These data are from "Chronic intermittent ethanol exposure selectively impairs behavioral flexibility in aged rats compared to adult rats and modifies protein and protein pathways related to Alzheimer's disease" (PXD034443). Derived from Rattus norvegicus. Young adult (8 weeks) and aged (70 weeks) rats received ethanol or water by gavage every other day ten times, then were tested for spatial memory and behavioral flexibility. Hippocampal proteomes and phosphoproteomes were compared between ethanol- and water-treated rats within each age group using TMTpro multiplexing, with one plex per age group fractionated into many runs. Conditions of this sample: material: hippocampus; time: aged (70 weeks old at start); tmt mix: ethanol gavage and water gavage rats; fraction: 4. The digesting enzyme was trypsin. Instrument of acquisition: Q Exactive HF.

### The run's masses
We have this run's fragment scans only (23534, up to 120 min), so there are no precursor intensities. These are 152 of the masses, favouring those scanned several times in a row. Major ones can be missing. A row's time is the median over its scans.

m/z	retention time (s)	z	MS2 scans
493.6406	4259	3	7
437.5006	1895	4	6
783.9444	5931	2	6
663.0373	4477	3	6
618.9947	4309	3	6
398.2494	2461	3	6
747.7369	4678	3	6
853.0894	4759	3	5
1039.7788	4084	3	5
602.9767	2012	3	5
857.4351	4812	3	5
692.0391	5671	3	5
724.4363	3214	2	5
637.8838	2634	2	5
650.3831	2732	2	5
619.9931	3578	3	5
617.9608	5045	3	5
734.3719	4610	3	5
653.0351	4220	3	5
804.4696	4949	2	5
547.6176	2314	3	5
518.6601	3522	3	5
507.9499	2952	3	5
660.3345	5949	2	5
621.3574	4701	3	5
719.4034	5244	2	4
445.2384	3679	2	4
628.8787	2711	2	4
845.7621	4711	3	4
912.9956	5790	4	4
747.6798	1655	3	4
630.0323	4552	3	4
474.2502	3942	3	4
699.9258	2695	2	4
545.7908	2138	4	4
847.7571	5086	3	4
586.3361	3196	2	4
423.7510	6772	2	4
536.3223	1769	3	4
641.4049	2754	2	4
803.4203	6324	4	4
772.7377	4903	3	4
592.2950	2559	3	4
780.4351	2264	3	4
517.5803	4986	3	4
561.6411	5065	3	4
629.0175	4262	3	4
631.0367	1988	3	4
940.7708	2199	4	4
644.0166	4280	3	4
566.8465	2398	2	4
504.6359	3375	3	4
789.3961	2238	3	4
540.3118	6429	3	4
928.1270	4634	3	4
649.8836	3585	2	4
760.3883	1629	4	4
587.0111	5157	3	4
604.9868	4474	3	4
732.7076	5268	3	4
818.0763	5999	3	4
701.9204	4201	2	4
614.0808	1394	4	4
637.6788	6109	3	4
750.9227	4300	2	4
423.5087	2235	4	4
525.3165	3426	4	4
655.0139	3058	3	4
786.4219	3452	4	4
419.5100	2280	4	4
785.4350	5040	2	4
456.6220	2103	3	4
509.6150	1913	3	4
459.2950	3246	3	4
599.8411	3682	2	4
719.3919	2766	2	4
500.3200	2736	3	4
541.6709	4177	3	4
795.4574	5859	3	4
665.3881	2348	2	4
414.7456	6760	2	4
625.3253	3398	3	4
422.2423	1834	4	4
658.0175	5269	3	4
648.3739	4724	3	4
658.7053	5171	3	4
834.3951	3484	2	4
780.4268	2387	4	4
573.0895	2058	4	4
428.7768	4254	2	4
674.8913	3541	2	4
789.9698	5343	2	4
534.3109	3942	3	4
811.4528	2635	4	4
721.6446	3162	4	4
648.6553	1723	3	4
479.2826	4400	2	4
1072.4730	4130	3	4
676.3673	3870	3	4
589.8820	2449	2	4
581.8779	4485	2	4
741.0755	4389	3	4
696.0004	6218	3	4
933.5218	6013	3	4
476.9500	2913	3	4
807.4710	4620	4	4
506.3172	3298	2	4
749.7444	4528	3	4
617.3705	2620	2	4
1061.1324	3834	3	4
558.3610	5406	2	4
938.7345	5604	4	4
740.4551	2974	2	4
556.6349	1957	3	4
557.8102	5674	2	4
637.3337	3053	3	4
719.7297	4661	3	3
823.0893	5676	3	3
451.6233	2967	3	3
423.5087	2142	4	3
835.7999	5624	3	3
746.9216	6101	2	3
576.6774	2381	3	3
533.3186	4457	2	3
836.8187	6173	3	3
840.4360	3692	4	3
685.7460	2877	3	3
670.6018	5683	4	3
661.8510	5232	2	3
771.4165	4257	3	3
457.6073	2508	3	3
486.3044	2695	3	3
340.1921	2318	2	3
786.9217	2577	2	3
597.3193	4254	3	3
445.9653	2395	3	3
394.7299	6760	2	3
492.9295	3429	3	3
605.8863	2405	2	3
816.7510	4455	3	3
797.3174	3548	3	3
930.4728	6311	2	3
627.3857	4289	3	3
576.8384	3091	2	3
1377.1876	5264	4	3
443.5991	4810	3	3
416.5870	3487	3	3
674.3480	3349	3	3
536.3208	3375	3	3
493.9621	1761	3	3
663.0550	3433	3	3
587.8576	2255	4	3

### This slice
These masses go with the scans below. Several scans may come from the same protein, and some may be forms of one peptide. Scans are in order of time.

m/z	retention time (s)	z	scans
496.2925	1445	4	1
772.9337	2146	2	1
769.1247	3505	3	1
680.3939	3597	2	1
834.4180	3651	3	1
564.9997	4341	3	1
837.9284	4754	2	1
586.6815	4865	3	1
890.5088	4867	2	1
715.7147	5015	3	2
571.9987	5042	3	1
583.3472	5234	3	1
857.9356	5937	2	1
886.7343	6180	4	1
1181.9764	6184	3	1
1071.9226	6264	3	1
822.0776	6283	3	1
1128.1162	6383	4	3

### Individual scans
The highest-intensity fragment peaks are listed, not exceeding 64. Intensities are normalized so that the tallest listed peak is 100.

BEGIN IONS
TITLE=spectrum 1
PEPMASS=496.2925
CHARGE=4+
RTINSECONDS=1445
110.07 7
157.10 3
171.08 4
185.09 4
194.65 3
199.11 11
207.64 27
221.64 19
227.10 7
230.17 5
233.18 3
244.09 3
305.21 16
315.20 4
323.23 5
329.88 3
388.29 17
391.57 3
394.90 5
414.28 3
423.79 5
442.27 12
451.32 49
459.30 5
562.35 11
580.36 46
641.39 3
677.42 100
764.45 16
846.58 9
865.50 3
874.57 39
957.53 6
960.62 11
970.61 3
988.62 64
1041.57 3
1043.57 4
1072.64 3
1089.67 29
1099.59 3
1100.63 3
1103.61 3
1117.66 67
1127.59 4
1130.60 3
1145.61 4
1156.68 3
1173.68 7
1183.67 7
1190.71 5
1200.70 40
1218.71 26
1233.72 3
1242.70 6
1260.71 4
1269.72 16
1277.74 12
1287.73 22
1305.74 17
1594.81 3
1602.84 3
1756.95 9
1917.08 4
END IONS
Ions assigned: y1 +K[TMTpro] (451.32), y2 +E (580.36), y3 +P (677.42), y4 +S (764.45), y5 +T (865.50), b1 +[TMTpro]-H (442.27), b1(2+) (221.64), b2 +K[TMTpro] (874.57), b3 +N (988.62), b4 +E (1117.66), b5 +T (1218.71), b6 +S (1305.74), y2-H2O (562.35), b3-H2O (970.61), b4-NH3 (1100.63), b5-H2O (1200.70), b6-H2O (1287.73), a1 (414.28), a2 (846.58), a3 (960.62), a4 (1089.67), a5 (1190.71), a6 (1277.74), int. SP-CO (157.10), int. SP (185.09), int. PE-CO (199.11), int. PE (227.10), int. NE (244.09), imm H (110.07), tag ion (305.21)
Top hit: [TMTpro]-HK[TMTpro]NETSPEK[TMTpro]
Certainty: 99%
From: Complex III assembly factor LYRM7 (Lyrm7, B4F7A1)

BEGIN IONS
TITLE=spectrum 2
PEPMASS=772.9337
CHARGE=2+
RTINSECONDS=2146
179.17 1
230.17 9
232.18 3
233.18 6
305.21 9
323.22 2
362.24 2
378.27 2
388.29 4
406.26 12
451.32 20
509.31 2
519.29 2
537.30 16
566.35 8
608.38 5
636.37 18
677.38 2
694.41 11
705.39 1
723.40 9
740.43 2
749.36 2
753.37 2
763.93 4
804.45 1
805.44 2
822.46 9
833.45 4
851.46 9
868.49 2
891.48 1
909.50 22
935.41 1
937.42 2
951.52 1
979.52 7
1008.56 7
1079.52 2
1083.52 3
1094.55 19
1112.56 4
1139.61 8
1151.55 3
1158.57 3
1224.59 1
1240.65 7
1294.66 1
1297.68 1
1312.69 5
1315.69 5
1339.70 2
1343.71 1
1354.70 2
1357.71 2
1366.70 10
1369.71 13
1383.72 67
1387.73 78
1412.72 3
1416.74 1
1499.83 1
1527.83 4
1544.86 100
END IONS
Ions assigned: y1 +K[TMTpro] (451.32), y2 +D (566.35), y3 +Q (694.41), y4 +Q (822.46), y5 +S (909.50), y6 +V (1008.56), y7 +M (1139.61), b1 +[TMTpro]-T (406.26), b2 +M (537.30), b3 +V (636.37), b4 +S (723.40), b5 +Q (851.46), b6 +Q (979.52), b7 +D (1094.55), y3-NH3 (677.38), y4-H2O (804.45), y4-NH3 (805.44), y5-H2O (891.48), b2-H2O (519.29), b4-H2O (705.39), b5-H2O (833.45), a1 (378.27), a2 (509.31), a3 (608.38), a6 (951.52), precursor-H2O(2+) (763.93), precursor (1544.86), tag ion (305.21)
Top hit: [TMTpro]-TMVSQQDK[TMTpro]
Certainty: 99%
From: ATP-binding cassette sub-family D member 3 (Abcd3, P16970)

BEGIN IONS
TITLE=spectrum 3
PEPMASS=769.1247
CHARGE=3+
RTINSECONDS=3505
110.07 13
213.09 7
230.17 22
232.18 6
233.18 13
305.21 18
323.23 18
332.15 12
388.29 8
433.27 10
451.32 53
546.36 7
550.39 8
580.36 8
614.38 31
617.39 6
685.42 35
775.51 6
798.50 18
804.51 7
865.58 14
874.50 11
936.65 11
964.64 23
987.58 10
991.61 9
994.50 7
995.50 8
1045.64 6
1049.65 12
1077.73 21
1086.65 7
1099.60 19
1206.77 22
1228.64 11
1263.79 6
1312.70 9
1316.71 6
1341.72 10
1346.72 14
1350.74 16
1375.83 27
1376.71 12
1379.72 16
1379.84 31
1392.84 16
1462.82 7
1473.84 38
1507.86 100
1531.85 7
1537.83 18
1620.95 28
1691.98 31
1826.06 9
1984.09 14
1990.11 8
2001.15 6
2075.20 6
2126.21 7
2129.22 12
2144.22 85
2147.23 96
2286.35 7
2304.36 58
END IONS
Ions assigned: y1 +K[TMTpro] (451.32), y2 +Y (614.38), y3 +A (685.42), y4 +I (798.50), y7 +GED (1099.60), y8 +E (1228.64), y9 +L (1341.72), b2 +[TMTpro]-K[TMTpro]Q (865.58), b3 +V (964.64), b4 +L (1077.73), b5 +E (1206.77), b6 +G (1263.79), b7 +E (1392.84), b8 +D (1507.86), b9 +I (1620.95), b10 +A (1691.98), a3 (936.65), tag ion (305.21)
Top hit: [TMTpro]-K[TMTpro]QVLEGEDIAYK[TMTpro]
Certainty: 98%
From: Lamin B2 (Lmnb2, A0A8I5ZMS1)
Likely also present: [TMTpro]-QIAQEIVK[TMTpro] [z=2] - b2 (546.36), y2 (550.39), b3 (617.39), b5 (874.50), b6 (987.58), y6 (991.61), b7 (1086.65)

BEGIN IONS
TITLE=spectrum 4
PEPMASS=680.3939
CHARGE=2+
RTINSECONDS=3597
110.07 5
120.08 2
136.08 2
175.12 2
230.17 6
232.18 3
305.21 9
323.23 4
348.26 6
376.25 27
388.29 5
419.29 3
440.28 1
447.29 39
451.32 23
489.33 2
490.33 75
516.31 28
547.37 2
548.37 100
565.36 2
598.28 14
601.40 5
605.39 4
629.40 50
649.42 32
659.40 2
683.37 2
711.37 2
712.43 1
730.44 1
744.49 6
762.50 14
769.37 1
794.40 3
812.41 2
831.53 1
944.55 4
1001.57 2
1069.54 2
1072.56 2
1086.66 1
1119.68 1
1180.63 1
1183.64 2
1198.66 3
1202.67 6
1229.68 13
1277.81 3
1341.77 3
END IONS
Ions assigned: y1 +K[TMTpro] (451.32), y2 +P (548.37), y3 +T (649.42), y4 +L (762.50), b1 +[TMTpro]-A (376.25), b2 +A (447.29), b3 +C[Trioxidation] (598.28), b4 +L (711.37), b5 +T (812.41), y4-H2O (744.49), b5-H2O (794.40), a1 (348.26), a2 (419.29), a4 (683.37), tag ion (305.21)
Top hit: [TMTpro]-AAC[Trioxidation]LTPK[TMTpro]
Certainty: 90%
From: Albumin (Alb, P02770)

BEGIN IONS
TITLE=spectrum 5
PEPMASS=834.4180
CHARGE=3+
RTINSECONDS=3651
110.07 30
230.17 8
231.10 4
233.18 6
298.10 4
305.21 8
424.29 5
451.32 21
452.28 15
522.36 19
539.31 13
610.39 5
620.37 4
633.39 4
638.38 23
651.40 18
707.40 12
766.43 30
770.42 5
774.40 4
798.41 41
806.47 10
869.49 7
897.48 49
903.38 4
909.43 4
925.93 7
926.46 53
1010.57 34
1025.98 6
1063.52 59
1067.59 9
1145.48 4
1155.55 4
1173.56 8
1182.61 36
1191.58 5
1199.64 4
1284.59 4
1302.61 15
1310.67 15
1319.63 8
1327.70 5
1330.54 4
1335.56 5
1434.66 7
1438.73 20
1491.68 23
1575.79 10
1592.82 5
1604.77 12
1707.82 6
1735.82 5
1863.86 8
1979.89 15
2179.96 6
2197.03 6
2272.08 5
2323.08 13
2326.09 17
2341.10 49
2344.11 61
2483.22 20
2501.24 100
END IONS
Ions assigned: y1 +K[TMTpro] (451.32), y2 +A (522.36), y3 +E (651.40), y4 +D (766.43), y5 +C[Carbamidomethyl] (926.46), y6 +H (1063.52), y7 +Q (1191.58), y8 +Q (1319.63), y9 +D (1434.66), y10 +G (1491.68), y11 +L (1604.77), y13 +C[Carbamidomethyl]V (1863.86), b1 +[TMTpro]-F (452.28), b2 +S (539.31), b3 +V (638.38), b4 +C[Carbamidomethyl] (798.41), b5 +V (897.48), b6 +L (1010.57), b7 +G (1067.59), b8 +D (1182.61), b9 +Q (1310.67), b10 +Q (1438.73), b11 +H (1575.79), b12 +C[Carbamidomethyl] (1735.82), b13(2+) +D (925.93), b14 +E (1979.89), y3-H2O (633.39), y5-NH3 (909.43), y7-H2O (1173.56), y8-NH3 (1302.61), b3-H2O (620.37), a1 (424.29), a3 (610.39), a4 (770.42), a5 (869.49), a12 (1707.82), precursor (2501.24), int. HC[Carbamidomethyl] (298.10), imm H (110.07), tag ion (305.21)
Top hit: [TMTpro]-FSVC[Carbamidomethyl]VLGDQQHC[Carbamidomethyl]DEAK[TMTpro]
Certainty: 99%
From: Large ribosomal subunit protein uL1 (Rpl10a, P62907)

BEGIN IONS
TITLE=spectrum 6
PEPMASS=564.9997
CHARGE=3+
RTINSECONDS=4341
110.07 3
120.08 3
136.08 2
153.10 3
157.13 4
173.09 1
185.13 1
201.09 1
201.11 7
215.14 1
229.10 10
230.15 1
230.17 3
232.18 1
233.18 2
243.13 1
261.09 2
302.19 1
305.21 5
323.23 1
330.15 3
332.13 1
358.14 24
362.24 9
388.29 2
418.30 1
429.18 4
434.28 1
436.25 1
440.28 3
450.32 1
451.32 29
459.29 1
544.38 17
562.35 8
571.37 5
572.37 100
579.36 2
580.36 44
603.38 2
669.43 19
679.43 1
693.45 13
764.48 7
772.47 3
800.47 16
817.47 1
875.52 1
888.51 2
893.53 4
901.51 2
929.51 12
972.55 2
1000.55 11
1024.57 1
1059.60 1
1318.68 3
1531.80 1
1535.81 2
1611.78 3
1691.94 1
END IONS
Ions assigned: y1 +K[TMTpro] (451.32), y2 +E (580.36), y3 +I (693.45), y4 +A (764.48), y5 +E (893.53), y6 +M (1024.57), b1 +[TMTpro]-G (362.24), b2 +P (459.29), b3 +L (572.37), b4 +P (669.43), b5 +M (800.47), b6 +E (929.51), b7 +A (1000.55), y2-H2O (562.35), y5-H2O (875.52), a3 (544.38), a5 (772.47), a6 (901.51), a7 (972.55), int. AI-CO (157.13), int. EA-CO (173.09), int. AI (185.13), int. EA (201.09), int. PM-CO (201.11), int. IE-CO (215.14), int. PM (229.10), int. IE (243.13), int. ME (261.09), int. MEA (332.13), int. PME (358.14), int. PMEA (429.18), tag ion (305.21)
Top hit: [TMTpro]-GPLPMEAIEK[TMTpro]
Certainty: 99%
From: Coiled-coil and C2 domain-containing protein 1A (Cc2d1a, Q66HA5)

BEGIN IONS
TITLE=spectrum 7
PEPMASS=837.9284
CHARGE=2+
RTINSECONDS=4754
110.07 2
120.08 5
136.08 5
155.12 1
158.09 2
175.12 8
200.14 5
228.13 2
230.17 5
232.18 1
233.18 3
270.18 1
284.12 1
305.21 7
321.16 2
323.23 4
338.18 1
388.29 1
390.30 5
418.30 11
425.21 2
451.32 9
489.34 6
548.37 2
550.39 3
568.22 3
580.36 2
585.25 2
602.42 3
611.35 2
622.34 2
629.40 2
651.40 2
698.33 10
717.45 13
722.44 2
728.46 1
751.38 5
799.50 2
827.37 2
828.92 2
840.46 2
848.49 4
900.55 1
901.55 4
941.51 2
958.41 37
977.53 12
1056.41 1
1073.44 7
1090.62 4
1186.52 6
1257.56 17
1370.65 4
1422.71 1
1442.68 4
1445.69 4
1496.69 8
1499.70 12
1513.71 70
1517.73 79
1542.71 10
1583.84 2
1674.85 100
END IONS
Ions assigned: y1 +R (175.12), y2 +Y (338.18), y3 +S (425.21), y4 +C[Carbamidomethyl] (585.25), y5 +I (698.33), y6 +E (827.37), y7 +M (958.41), y8 +D (1073.44), y9 +L (1186.52), y10 +A (1257.56), b1 +[TMTpro]-L (418.30), b2 +A (489.34), b3 +L (602.42), b4 +D (717.45), b5 +M (848.49), b6 +E (977.53), b7 +I (1090.62), y1-NH3 (158.09), y2-NH3 (321.16), y4-NH3 (568.22), y8-NH3 (1056.41), a1 (390.30), precursor-H2O(2+) (828.92), precursor (1674.85), imm Y (136.08), tag ion (305.21)
Top hit: [TMTpro]-LALDMEIC[Carbamidomethyl]SYR
Certainty: 99%
From: Lamin B2 (Lmnb2, A0A8I5ZMS1)

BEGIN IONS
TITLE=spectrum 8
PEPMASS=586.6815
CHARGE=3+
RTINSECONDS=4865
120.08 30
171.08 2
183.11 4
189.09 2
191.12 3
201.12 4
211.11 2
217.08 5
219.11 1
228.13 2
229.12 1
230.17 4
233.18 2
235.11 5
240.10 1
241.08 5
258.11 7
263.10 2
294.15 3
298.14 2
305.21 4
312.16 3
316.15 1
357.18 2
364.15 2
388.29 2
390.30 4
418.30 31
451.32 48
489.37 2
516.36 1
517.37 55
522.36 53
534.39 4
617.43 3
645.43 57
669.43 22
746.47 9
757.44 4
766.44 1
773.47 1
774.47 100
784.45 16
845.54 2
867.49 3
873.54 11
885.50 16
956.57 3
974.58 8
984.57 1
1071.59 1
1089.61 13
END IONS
Ions assigned: y1 +K[TMTpro] (451.32), y2 +A (522.36), y3 +F (669.43), y4 +D (784.45), y5 +T (885.50), y6 +V (984.57), b1 +[TMTpro]-L (418.30), b2 +V (517.37), b3 +Q (645.43), b4 +E (774.47), b5 +V (873.54), b6 +T (974.58), b7 +D (1089.61), y4-H2O (766.44), y5-H2O (867.49), b4-NH3 (757.44), b6-H2O (956.57), b7-H2O (1071.59), a1 (390.30), a2 (489.37), a3 (617.43), a4 (746.47), a5 (845.54), int. VT-H2O (183.11), int. TD-CO (189.09), int. FA-CO (191.12), int. VT (201.12), int. EV-H2O (211.11), int. TD (217.08), int. FA (219.11), int. VQ (228.13), int. EV (229.12), int. DF-CO (235.11), int. QE-H2O (240.10), int. QE (258.11), int. DF (263.10), int. VTD-H2O (298.14), int. VTD (316.15), int. VQE (357.18), int. TDF (364.15), imm F (120.08), tag ion (305.21)
Top hit: [TMTpro]-LVQEVTDFAK[TMTpro]
Certainty: 99%
From: Albumin (Alb, P02770)

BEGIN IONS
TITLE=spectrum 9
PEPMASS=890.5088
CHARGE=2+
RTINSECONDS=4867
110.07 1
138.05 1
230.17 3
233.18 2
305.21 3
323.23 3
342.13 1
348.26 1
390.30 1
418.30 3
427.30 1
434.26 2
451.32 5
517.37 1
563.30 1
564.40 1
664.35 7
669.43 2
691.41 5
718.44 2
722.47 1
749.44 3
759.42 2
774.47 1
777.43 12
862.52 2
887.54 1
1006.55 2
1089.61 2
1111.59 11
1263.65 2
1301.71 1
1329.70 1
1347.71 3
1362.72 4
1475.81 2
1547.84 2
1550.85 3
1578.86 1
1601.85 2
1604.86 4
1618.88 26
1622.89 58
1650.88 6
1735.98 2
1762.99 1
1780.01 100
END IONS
Ions assigned: y1 +K[TMTpro] (451.32), y3 +FA (669.43), y6 +VTD[Cation:Na] (1006.55), y8 +QE (1263.65), y9 +V (1362.72), b1 +[TMTpro]-L (418.30), b2 +V (517.37), b4 +QE (774.47), b7 +VTD[Cation:Na] (1111.59), b9 +FA (1329.70), a1 (390.30), a9 (1301.71), precursor (1780.01), tag ion (305.21)
Top hit: [TMTpro]-LVQEVTDFAK[TMTpro] and a sodium ion in place of a proton (+21.982 Da), position not fixed by the fragments
Certainty: 40%
Other candidates: something else - 60%
From: Albumin (Alb, P02770), if the peptide is right

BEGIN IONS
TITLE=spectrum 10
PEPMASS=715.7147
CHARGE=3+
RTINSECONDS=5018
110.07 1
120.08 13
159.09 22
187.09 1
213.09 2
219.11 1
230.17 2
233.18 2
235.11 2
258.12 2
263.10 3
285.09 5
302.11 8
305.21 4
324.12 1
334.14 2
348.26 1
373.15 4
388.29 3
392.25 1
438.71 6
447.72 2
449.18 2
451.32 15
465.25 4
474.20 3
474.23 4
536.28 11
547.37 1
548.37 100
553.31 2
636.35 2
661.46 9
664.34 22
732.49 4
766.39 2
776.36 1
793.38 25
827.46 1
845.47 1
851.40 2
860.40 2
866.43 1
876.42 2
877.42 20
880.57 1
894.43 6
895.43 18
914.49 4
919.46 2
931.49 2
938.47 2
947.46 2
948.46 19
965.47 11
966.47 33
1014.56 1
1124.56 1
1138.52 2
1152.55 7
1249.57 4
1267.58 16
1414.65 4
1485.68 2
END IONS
Ions assigned: y1 +K[TMTpro] (451.32), y2 +P (548.37), y3 +L (661.46), y4 +A (732.49), b1 +[TMTpro]-C[Carbamidomethyl] (465.25), b2 +A (536.28), b3 +Q (664.34), b4 +E (793.38), b5 +T (894.43), b6 +A (965.47), b4-NH3 (776.36), b5-H2O (876.42), b6-H2O (947.46), a3 (636.35), a5 (866.43), int. FA (219.11), int. DF-CO (235.11), int. AW (258.12), int. DF (263.10), int. WD (302.11), int. DFA (334.14), int. AWD (373.15), int. WDF (449.18), int. TAWD (474.20), imm F (120.08), imm W (159.09), tag ion (305.21)
Top hit: [TMTpro]-C[Carbamidomethyl]AQETAWDFALPK[TMTpro]
Certainty: 99%
From: Calcium uptake protein 1, mitochondrial (Micu1, Q6P6Q9)

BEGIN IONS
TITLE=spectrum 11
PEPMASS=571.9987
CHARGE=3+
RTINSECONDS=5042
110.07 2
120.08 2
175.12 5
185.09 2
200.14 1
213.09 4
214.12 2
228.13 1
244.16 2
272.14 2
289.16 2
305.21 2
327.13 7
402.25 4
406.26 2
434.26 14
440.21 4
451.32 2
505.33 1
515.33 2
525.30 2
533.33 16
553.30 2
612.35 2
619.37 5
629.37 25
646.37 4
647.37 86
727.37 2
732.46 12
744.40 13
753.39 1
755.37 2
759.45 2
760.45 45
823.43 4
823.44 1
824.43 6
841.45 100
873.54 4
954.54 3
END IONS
Ions assigned: y1 +R (175.12), y2 +N (289.16), y3 +L (402.25), y4 +L (515.33), y5 +N (629.37), y6 +D (744.40), y7 +P (841.45), y8 +L (954.54), b1 +[TMTpro]-E (434.26), b2 +V (533.33), b3 +N (647.37), b4 +L (760.45), b5 +L (873.54), y2-NH3 (272.14), y5-NH3 (612.35), y6-NH3 (727.37), y7-H2O (823.44), y7-NH3 (824.43), a1 (406.26), a2 (505.33), a3 (619.37), a4 (732.46), int. PD-CO (185.09), int. NL-CO (200.14), int. PD (213.09), int. VN (214.12), int. NL (228.13), int. PDN (327.13), int. LPDN (440.21), int. PDNLL (553.30), tag ion (305.21)
Top hit: [TMTpro]-EVNLLPDNLLNR
Certainty: 99%
From: Protein-serine/threonine kinase (Pdk3, A6IPZ9)

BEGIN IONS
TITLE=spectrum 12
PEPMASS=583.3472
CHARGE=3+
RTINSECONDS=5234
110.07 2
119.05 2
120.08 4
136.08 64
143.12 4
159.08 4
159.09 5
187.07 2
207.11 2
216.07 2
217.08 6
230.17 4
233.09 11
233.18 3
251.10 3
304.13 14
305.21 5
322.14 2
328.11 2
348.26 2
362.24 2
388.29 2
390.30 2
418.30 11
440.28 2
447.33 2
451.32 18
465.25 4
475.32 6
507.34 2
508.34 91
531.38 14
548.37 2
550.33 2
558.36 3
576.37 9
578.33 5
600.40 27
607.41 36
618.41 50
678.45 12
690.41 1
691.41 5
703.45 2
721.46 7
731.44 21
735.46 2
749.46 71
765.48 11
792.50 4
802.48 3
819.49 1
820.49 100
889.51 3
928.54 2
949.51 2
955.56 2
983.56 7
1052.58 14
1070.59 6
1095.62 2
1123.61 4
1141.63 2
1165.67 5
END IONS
Ions assigned: y1 +K[TMTpro] (451.32), y2 +G (508.34), y3 +V (607.41), y4 +A (678.45), y5 +S (765.48), y6 +Y (928.54), b1 +[TMTpro]-L (418.30), b2 +L (531.38), b3 +S (618.41), b4 +M (749.46), b5 +A (820.49), b6 +Y (983.56), b7 +S (1070.59), b8 +A (1141.63), b3-H2O (600.40), b4-H2O (731.44), b5-H2O (802.48), b7-H2O (1052.58), b8-H2O (1123.61), a1 (390.30), a4 (721.46), a5 (792.50), a6 (955.56), int. SA (159.08), int. YS-H2O (233.09), int. YS (251.10), int. AYS-H2O (304.13), int. AYS (322.14), imm Y (136.08), tag ion (305.21)
Top hit: [TMTpro]-LLSMAYSAVGK[TMTpro]
Certainty: 99%
From: Ecm29 proteasome adaptor and scaffold (Ecpas, A0A8I6A123)

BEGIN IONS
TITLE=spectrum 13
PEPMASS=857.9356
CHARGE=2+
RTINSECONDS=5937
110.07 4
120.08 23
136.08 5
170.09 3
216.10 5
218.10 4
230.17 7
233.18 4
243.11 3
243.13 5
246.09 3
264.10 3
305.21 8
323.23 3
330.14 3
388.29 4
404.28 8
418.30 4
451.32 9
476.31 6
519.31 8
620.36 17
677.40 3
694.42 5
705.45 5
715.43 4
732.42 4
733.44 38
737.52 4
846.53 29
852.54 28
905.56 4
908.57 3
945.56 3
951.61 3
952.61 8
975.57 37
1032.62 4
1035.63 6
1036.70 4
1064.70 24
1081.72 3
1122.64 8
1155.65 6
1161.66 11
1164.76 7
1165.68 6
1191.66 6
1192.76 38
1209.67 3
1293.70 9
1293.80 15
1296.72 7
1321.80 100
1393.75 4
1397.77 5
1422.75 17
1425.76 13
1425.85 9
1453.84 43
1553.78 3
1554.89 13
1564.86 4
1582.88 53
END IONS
Ions assigned: y2 +MN (264.10), b1 +[TMTpro]-V (404.28), b2 +D (519.31), b3 +T (620.36), b4 +I (733.44), b5 +L (846.53), b6 +E (975.57), b7 +F (1122.64), b8 +S (1209.67), y2-H2O (246.09), b4-H2O (715.43), b8-H2O (1191.66), a4 (705.45), int. SQN (330.14), imm F (120.08), tag ion (305.21)
Top hit: [TMTpro]-VDTILEFSQNMN
Certainty: 99%
From: Exportin-1 (Xpo1, Q80U96)

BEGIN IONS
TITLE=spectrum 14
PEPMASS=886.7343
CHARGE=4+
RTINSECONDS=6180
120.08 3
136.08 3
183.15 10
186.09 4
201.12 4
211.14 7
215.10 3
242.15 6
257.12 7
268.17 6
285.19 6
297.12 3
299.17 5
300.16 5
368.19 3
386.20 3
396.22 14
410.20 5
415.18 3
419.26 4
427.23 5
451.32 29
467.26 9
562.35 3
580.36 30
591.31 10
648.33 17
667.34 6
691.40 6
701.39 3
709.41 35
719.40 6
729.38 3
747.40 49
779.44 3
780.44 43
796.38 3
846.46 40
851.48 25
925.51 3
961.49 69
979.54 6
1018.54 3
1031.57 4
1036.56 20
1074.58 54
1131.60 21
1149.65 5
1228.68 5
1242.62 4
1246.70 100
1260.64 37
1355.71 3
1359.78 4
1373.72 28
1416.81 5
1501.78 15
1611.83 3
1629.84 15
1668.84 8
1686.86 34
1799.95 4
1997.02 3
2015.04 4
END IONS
Ions assigned: y1 +K[TMTpro] (451.32), y2 +E (580.36), y3 +E (709.41), y4 +A (780.44), y5 +A (851.48), y6 +Q (979.54), y7 +G (1036.56), y8 +L (1149.65), y9 +P (1246.70), y10 +I (1359.78), y11 +G (1416.81), b1 +[TMTpro]-N (419.26), b3 +GD (591.31), b4 +G (648.33), b5 +V (747.40), b6 +V (846.46), b7 +D (961.49), b8 +I (1074.58), b9 +G (1131.60), b10 +E (1260.64), b11 +L (1373.72), b12 +Q (1501.78), b13 +Q (1629.84), b14 +G (1686.86), b15 +L (1799.95), b17 +QS (2015.04), y2-H2O (562.35), y3-H2O (691.40), y9-H2O (1228.68), b5-H2O (729.38), b10-H2O (1242.62), b11-H2O (1355.71), b13-H2O (1611.83), b14-H2O (1668.84), b17-H2O (1997.02), a5 (719.40), int. IP-CO (183.15), int. QG (186.09), int. SL (201.12), int. IP (211.14), int. VD (215.10), int. LQ (242.15), int. QQ (257.12), int. GIP (268.17), int. QGL (299.17), int. IGE (300.16), int. GLQS (386.20), int. PLGQ (396.22), int. DIGE (415.18), int. LQQG (427.23), int. PLGQA (467.26)
Top hit: [TMTpro]-NGDGVVDIGELQQGLQSLGIPLGQAAEEK[TMTpro]
Certainty: 99%
From: Mitochondrial adenyl nucleotide antiporter SLC25A24 (Slc25a24, B1WC67)

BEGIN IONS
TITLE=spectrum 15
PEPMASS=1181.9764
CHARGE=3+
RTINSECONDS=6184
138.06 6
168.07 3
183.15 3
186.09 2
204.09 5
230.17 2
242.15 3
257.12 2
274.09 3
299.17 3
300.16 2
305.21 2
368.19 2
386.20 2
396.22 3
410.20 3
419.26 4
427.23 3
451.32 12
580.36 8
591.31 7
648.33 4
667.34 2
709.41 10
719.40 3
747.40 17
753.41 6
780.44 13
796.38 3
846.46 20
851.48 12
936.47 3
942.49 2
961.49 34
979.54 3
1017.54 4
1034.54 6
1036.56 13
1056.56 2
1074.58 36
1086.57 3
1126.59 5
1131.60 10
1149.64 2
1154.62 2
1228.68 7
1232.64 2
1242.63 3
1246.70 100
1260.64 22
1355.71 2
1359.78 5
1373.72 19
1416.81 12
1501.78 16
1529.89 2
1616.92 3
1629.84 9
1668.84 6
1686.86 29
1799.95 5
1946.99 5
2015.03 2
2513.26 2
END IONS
Same neutral mass as scan 14, in a different charge state and at about the same time. The peaks in common include that scan's y4, y5, y6, y7, y8, y9, y10 and y11.
Ions assigned: y1 +K[TMTpro] (451.32), y2 +E (580.36), y3 +E (709.41), y4 +A (780.44), y5 +A (851.48), y6 +Q (979.54), y7 +G (1036.56), y8 +L (1149.64), y9 +P (1246.70), y10 +I (1359.78), y11 +G (1416.81), y12 +L (1529.89), y13 +S (1616.92), b1 +[TMTpro]-N (419.26), b3 +GD (591.31), b4 +G (648.33), b5 +V (747.40), b6 +V (846.46), b7 +D (961.49), b8 +I (1074.58), b9 +G (1131.60), b10 +E (1260.64), b11 +L (1373.72), b12 +Q (1501.78), b13 +Q (1629.84), b14 +G (1686.86), b15 +L (1799.95), b17 +QS (2015.03), y9-H2O (1228.68), b8-H2O (1056.56), b10-H2O (1242.63), b11-H2O (1355.71), b14-H2O (1668.84), a5 (719.40), a10 (1232.64), int. QG (186.09), int. LQ (242.15), int. QQ (257.12), int. QGL (299.17), int. IGE (300.16), int. GLQS (386.20), int. PLGQ (396.22), int. LQQG (427.23), tag ion (305.21)
Top hit: [TMTpro]-NGDGVVDIGELQQGLQSLGIPLGQAAEEK[TMTpro]
Certainty: 99%
From: Mitochondrial adenyl nucleotide antiporter SLC25A24 (Slc25a24, B1WC67)

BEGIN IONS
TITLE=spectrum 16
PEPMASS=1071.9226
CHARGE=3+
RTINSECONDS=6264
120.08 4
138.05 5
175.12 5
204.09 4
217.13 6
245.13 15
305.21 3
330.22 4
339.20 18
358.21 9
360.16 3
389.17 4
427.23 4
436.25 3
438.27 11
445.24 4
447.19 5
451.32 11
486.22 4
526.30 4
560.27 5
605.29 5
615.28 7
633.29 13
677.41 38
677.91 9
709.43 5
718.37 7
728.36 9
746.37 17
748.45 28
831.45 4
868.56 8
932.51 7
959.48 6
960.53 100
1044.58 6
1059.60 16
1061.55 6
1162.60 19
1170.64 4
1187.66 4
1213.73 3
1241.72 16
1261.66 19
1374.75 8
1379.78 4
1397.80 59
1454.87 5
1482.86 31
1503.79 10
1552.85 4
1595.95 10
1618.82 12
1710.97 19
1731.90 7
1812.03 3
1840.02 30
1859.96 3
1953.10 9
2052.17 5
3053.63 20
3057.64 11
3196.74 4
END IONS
Ions assigned: y1 +R (175.12), y5 (605.29), y6 +L (718.37), y7 +L (831.45), y8 +T (932.51), y9 +E (1061.55), y10 +T (1162.60), y11 +V (1261.66), y12 +I (1374.75), y13 +E (1503.79), y14 +D (1618.82), y15 +I (1731.90), y16 +Q (1859.96), b1 +[TMTpro]-M (436.25), b2 +K[TMTpro] (868.56), b5 +PFE (1241.72), b6(2+) +I (677.91), b7 +Q (1482.86), b8 +I (1595.95), b9 +D (1710.97), b10 +E (1840.02), b11 +I (1953.10), b12 +V (2052.17), a5 (1213.73), a7 (1454.87), a10 (1812.03), int. QIDE (486.22), imm F (120.08), tag ion (305.21)
Top hit: [TMTpro]-MK[TMTpro]PFEIQIDEIVTETLLTEAER
Certainty: 99%
From: CDP-diacylglycerol--glycerol-3-phosphate 3-phosphatidyltransferase (Pgs1, A6HL41)

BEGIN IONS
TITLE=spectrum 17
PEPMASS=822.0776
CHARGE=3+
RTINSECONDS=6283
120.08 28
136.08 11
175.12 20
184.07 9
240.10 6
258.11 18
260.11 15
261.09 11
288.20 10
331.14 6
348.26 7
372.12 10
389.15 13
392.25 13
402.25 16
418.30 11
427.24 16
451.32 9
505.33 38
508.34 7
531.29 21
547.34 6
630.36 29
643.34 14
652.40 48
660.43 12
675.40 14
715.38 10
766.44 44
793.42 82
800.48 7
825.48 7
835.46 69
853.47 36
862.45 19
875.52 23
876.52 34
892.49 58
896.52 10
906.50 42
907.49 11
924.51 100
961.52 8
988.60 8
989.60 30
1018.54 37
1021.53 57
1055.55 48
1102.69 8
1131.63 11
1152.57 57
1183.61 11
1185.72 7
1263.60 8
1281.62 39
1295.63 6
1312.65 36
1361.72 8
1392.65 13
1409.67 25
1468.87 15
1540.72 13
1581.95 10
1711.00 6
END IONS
Ions assigned: y1 +R (175.12), y2 +I (288.20), y3 +N (402.25), y4 +E (531.29), y5 +V (630.36), y6 +Y (793.42), y7 +V (892.49), y8 +E (1021.53), y9 +M (1152.57), y10 +E (1281.62), y11 +Q (1409.67), y12 +M (1540.72), b1 +[TMTpro]-S (392.25), b2 +I (505.33), b3 +F (652.40), b4 +N (766.44), b5 +S (853.47), b6 +A (924.51), b7 +M (1055.55), b8 +Q (1183.61), b9 +E (1312.65), y10-H2O (1263.60), y11-NH3 (1392.65), b5-H2O (835.46), b6-H2O (906.50), b6-NH3 (907.49), b9-NH3 (1295.63), a5 (825.48), a6 (896.52), int. QE-H2O (240.10), int. QE (258.11), int. MQ (260.11), int. EM (261.09), int. AMQ (331.14), int. MQE (389.15), imm F (120.08), imm Y (136.08)
Top hit: [TMTpro]-SIFNSAMQEMEVYVENIR
Certainty: 99%
From: Zinc finger, MYND-type containing 8 (Zmynd8, A0A8I5XZV4)

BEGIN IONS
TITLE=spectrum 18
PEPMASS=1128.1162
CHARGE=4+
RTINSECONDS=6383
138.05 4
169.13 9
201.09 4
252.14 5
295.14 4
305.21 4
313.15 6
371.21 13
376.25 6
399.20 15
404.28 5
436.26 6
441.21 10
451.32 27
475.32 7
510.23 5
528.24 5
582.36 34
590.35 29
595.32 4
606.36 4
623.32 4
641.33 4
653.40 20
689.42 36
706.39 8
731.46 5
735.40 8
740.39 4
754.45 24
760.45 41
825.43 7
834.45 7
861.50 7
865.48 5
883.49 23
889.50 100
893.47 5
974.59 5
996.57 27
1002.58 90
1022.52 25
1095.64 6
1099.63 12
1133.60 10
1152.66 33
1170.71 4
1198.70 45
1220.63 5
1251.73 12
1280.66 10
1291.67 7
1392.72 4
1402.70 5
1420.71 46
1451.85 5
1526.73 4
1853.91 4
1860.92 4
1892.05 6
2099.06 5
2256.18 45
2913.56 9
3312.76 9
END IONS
Ions assigned: y1 +K[TMTpro] (451.32), y2 +M (582.36), y3 +A (653.40), y4 +T (754.45), y5 +E (883.49), y6 +L (996.57), y7 +V (1095.64), y8 +G (1152.66), y9 +V (1251.73), y11 +SL (1451.85), y15 (1892.05), y25 (2913.56), b1 +[TMTpro]-A (376.25), b2 +V (475.32), b3 +D (590.35), b4 +V (689.42), b5 +A (760.45), b6 +E (889.50), b7 +L (1002.58), b8 +P (1099.63), b9 +V (1198.70), y5-H2O (865.48), a6 (861.50), a7 (974.59), a9 (1170.71), int. AE (201.09), int. PPG (252.14), int. PSQ-H2O (295.14), int. PSQ (313.15), int. PPGF (399.20), int. PPIQ (436.26), int. PSQQ (441.21), int. PSQQS (528.24), int. PVPPGF (595.32), int. PPIQGL (606.36), int. PSQQSL (641.33), tag ion (305.21)
Top hit: [TMTpro]-AVDVAELPVPPGFPPIQGLESAEPSQQSLVGVLETAMK[TMTpro]
Certainty: 99%
From: Coiled-coil and C2 domain-containing protein 1A (Cc2d1a, Q66HA5)

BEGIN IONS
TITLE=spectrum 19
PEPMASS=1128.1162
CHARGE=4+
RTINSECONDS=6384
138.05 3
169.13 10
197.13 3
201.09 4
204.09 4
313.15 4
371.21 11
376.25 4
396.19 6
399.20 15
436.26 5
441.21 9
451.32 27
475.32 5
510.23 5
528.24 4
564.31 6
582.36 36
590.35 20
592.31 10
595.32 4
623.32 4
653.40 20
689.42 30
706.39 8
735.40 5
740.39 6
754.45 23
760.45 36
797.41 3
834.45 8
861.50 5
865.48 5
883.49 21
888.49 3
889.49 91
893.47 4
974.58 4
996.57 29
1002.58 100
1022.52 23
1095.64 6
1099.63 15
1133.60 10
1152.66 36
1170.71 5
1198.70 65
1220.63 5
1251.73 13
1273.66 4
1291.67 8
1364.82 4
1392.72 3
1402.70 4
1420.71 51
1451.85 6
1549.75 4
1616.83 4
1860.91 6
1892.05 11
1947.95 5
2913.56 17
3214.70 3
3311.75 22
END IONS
The same precursor as scan 18 and at about the same time. Recurring here: scan 18's y5, y6, y7, y8, y9, y11, y15 and y25.
Ions assigned: y1 +K[TMTpro] (451.32), y2 +M (582.36), y3 +A (653.40), y4 +T (754.45), y5 +E (883.49), y6 +L (996.57), y7 +V (1095.64), y8 +G (1152.66), y9 +V (1251.73), y10 +L (1364.82), y11 +S (1451.85), y15 (1892.05), y25 (2913.56), y28 +PGF (3214.70), y29 +P (3311.75), b1 +[TMTpro]-A (376.25), b2 +V (475.32), b3 +D (590.35), b4 +V (689.42), b5 +A (760.45), b6 +E (889.49), b7 +L (1002.58), b8 +P (1099.63), b9 +V (1198.70), y5-H2O (865.48), a6 (861.50), a7 (974.58), a9 (1170.71), int. PV-CO (169.13), int. PV (197.13), int. AE (201.09), int. PSQ (313.15), int. PPGF (399.20), int. PPIQ (436.26), int. PSQQ (441.21), int. PSQQS (528.24), int. PVPPGF (595.32)
Top hit: [TMTpro]-AVDVAELPVPPGFPPIQGLESAEPSQQSLVGVLETAMK[TMTpro]
Certainty: 99%
From: Coiled-coil and C2 domain-containing protein 1A (Cc2d1a, Q66HA5)

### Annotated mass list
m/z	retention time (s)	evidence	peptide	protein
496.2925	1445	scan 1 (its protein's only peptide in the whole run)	[TMTpro]-HK[TMTpro]NETSPEK[TMTpro]	Lyrm7 (rests on one peptide)
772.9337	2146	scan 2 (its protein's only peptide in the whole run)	[TMTpro]-TMVSQQDK[TMTpro]	Abcd3 (rests on one peptide)
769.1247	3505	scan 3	[TMTpro]-K[TMTpro]QVLEGEDIAYK[TMTpro]	Lmnb2
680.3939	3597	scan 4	[TMTpro]-AAC[Trioxidation]LTPK[TMTpro]	Alb
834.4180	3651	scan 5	[TMTpro]-FSVC[Carbamidomethyl]VLGDQQHC[Carbamidomethyl]DEAK[TMTpro]	Rpl10a
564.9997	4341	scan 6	[TMTpro]-GPLPMEAIEK[TMTpro]	Cc2d1a
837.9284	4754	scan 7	[TMTpro]-LALDMEIC[Carbamidomethyl]SYR	Lmnb2
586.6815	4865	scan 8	[TMTpro]-LVQEVTDFAK[TMTpro]	Alb
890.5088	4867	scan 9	[TMTpro]-LVQEVTDFAK[TMTpro] and a sodium ion in place of a proton (+21.982 Da), position not fixed by the fragments (only a guess)	Alb, if the peptide is right
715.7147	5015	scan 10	[TMTpro]-C[Carbamidomethyl]AQETAWDFALPK[TMTpro]	Micu1
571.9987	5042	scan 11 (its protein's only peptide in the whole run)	[TMTpro]-EVNLLPDNLLNR	Pdk3 (rests on one peptide)
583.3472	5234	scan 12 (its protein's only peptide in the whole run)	[TMTpro]-LLSMAYSAVGK[TMTpro]	Ecpas (rests on one peptide)
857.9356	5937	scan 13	[TMTpro]-VDTILEFSQNMN	Xpo1
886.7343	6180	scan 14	[TMTpro]-NGDGVVDIGELQQGLQSLGIPLGQAAEEK[TMTpro]	Slc25a24
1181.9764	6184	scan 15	[TMTpro]-NGDGVVDIGELQQGLQSLGIPLGQAAEEK[TMTpro]	Slc25a24
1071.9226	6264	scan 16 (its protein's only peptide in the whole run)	[TMTpro]-MK[TMTpro]PFEIQIDEIVTETLLTEAER	Pgs1 (rests on one peptide)
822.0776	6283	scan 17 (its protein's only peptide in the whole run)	[TMTpro]-SIFNSAMQEMEVYVENIR	Zmynd8 (rests on one peptide)
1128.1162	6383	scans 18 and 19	[TMTpro]-AVDVAELPVPPGFPPIQGLESAEPSQQSLVGVLETAMK[TMTpro]	Cc2d1a

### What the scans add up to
- Scans 3 and 7: 2 peptides of Lamin B2 (Lmnb2, A0A8I5ZMS1). These scans cover residues 378-388 and 501-512 of its 585 residues.
- Scans 4 and 8: 2 peptides of Albumin (Alb, P02770). These scans cover residues 66-75 and 199-205 of its 608 residues. Scan 9 may belong here too.
- Scans 6, 18 and 19: 2 peptides of Coiled-coil and C2 domain-containing protein 1A (Cc2d1a, Q66HA5). These scans cover residues 66-75 and 389-426 of its 941 residues.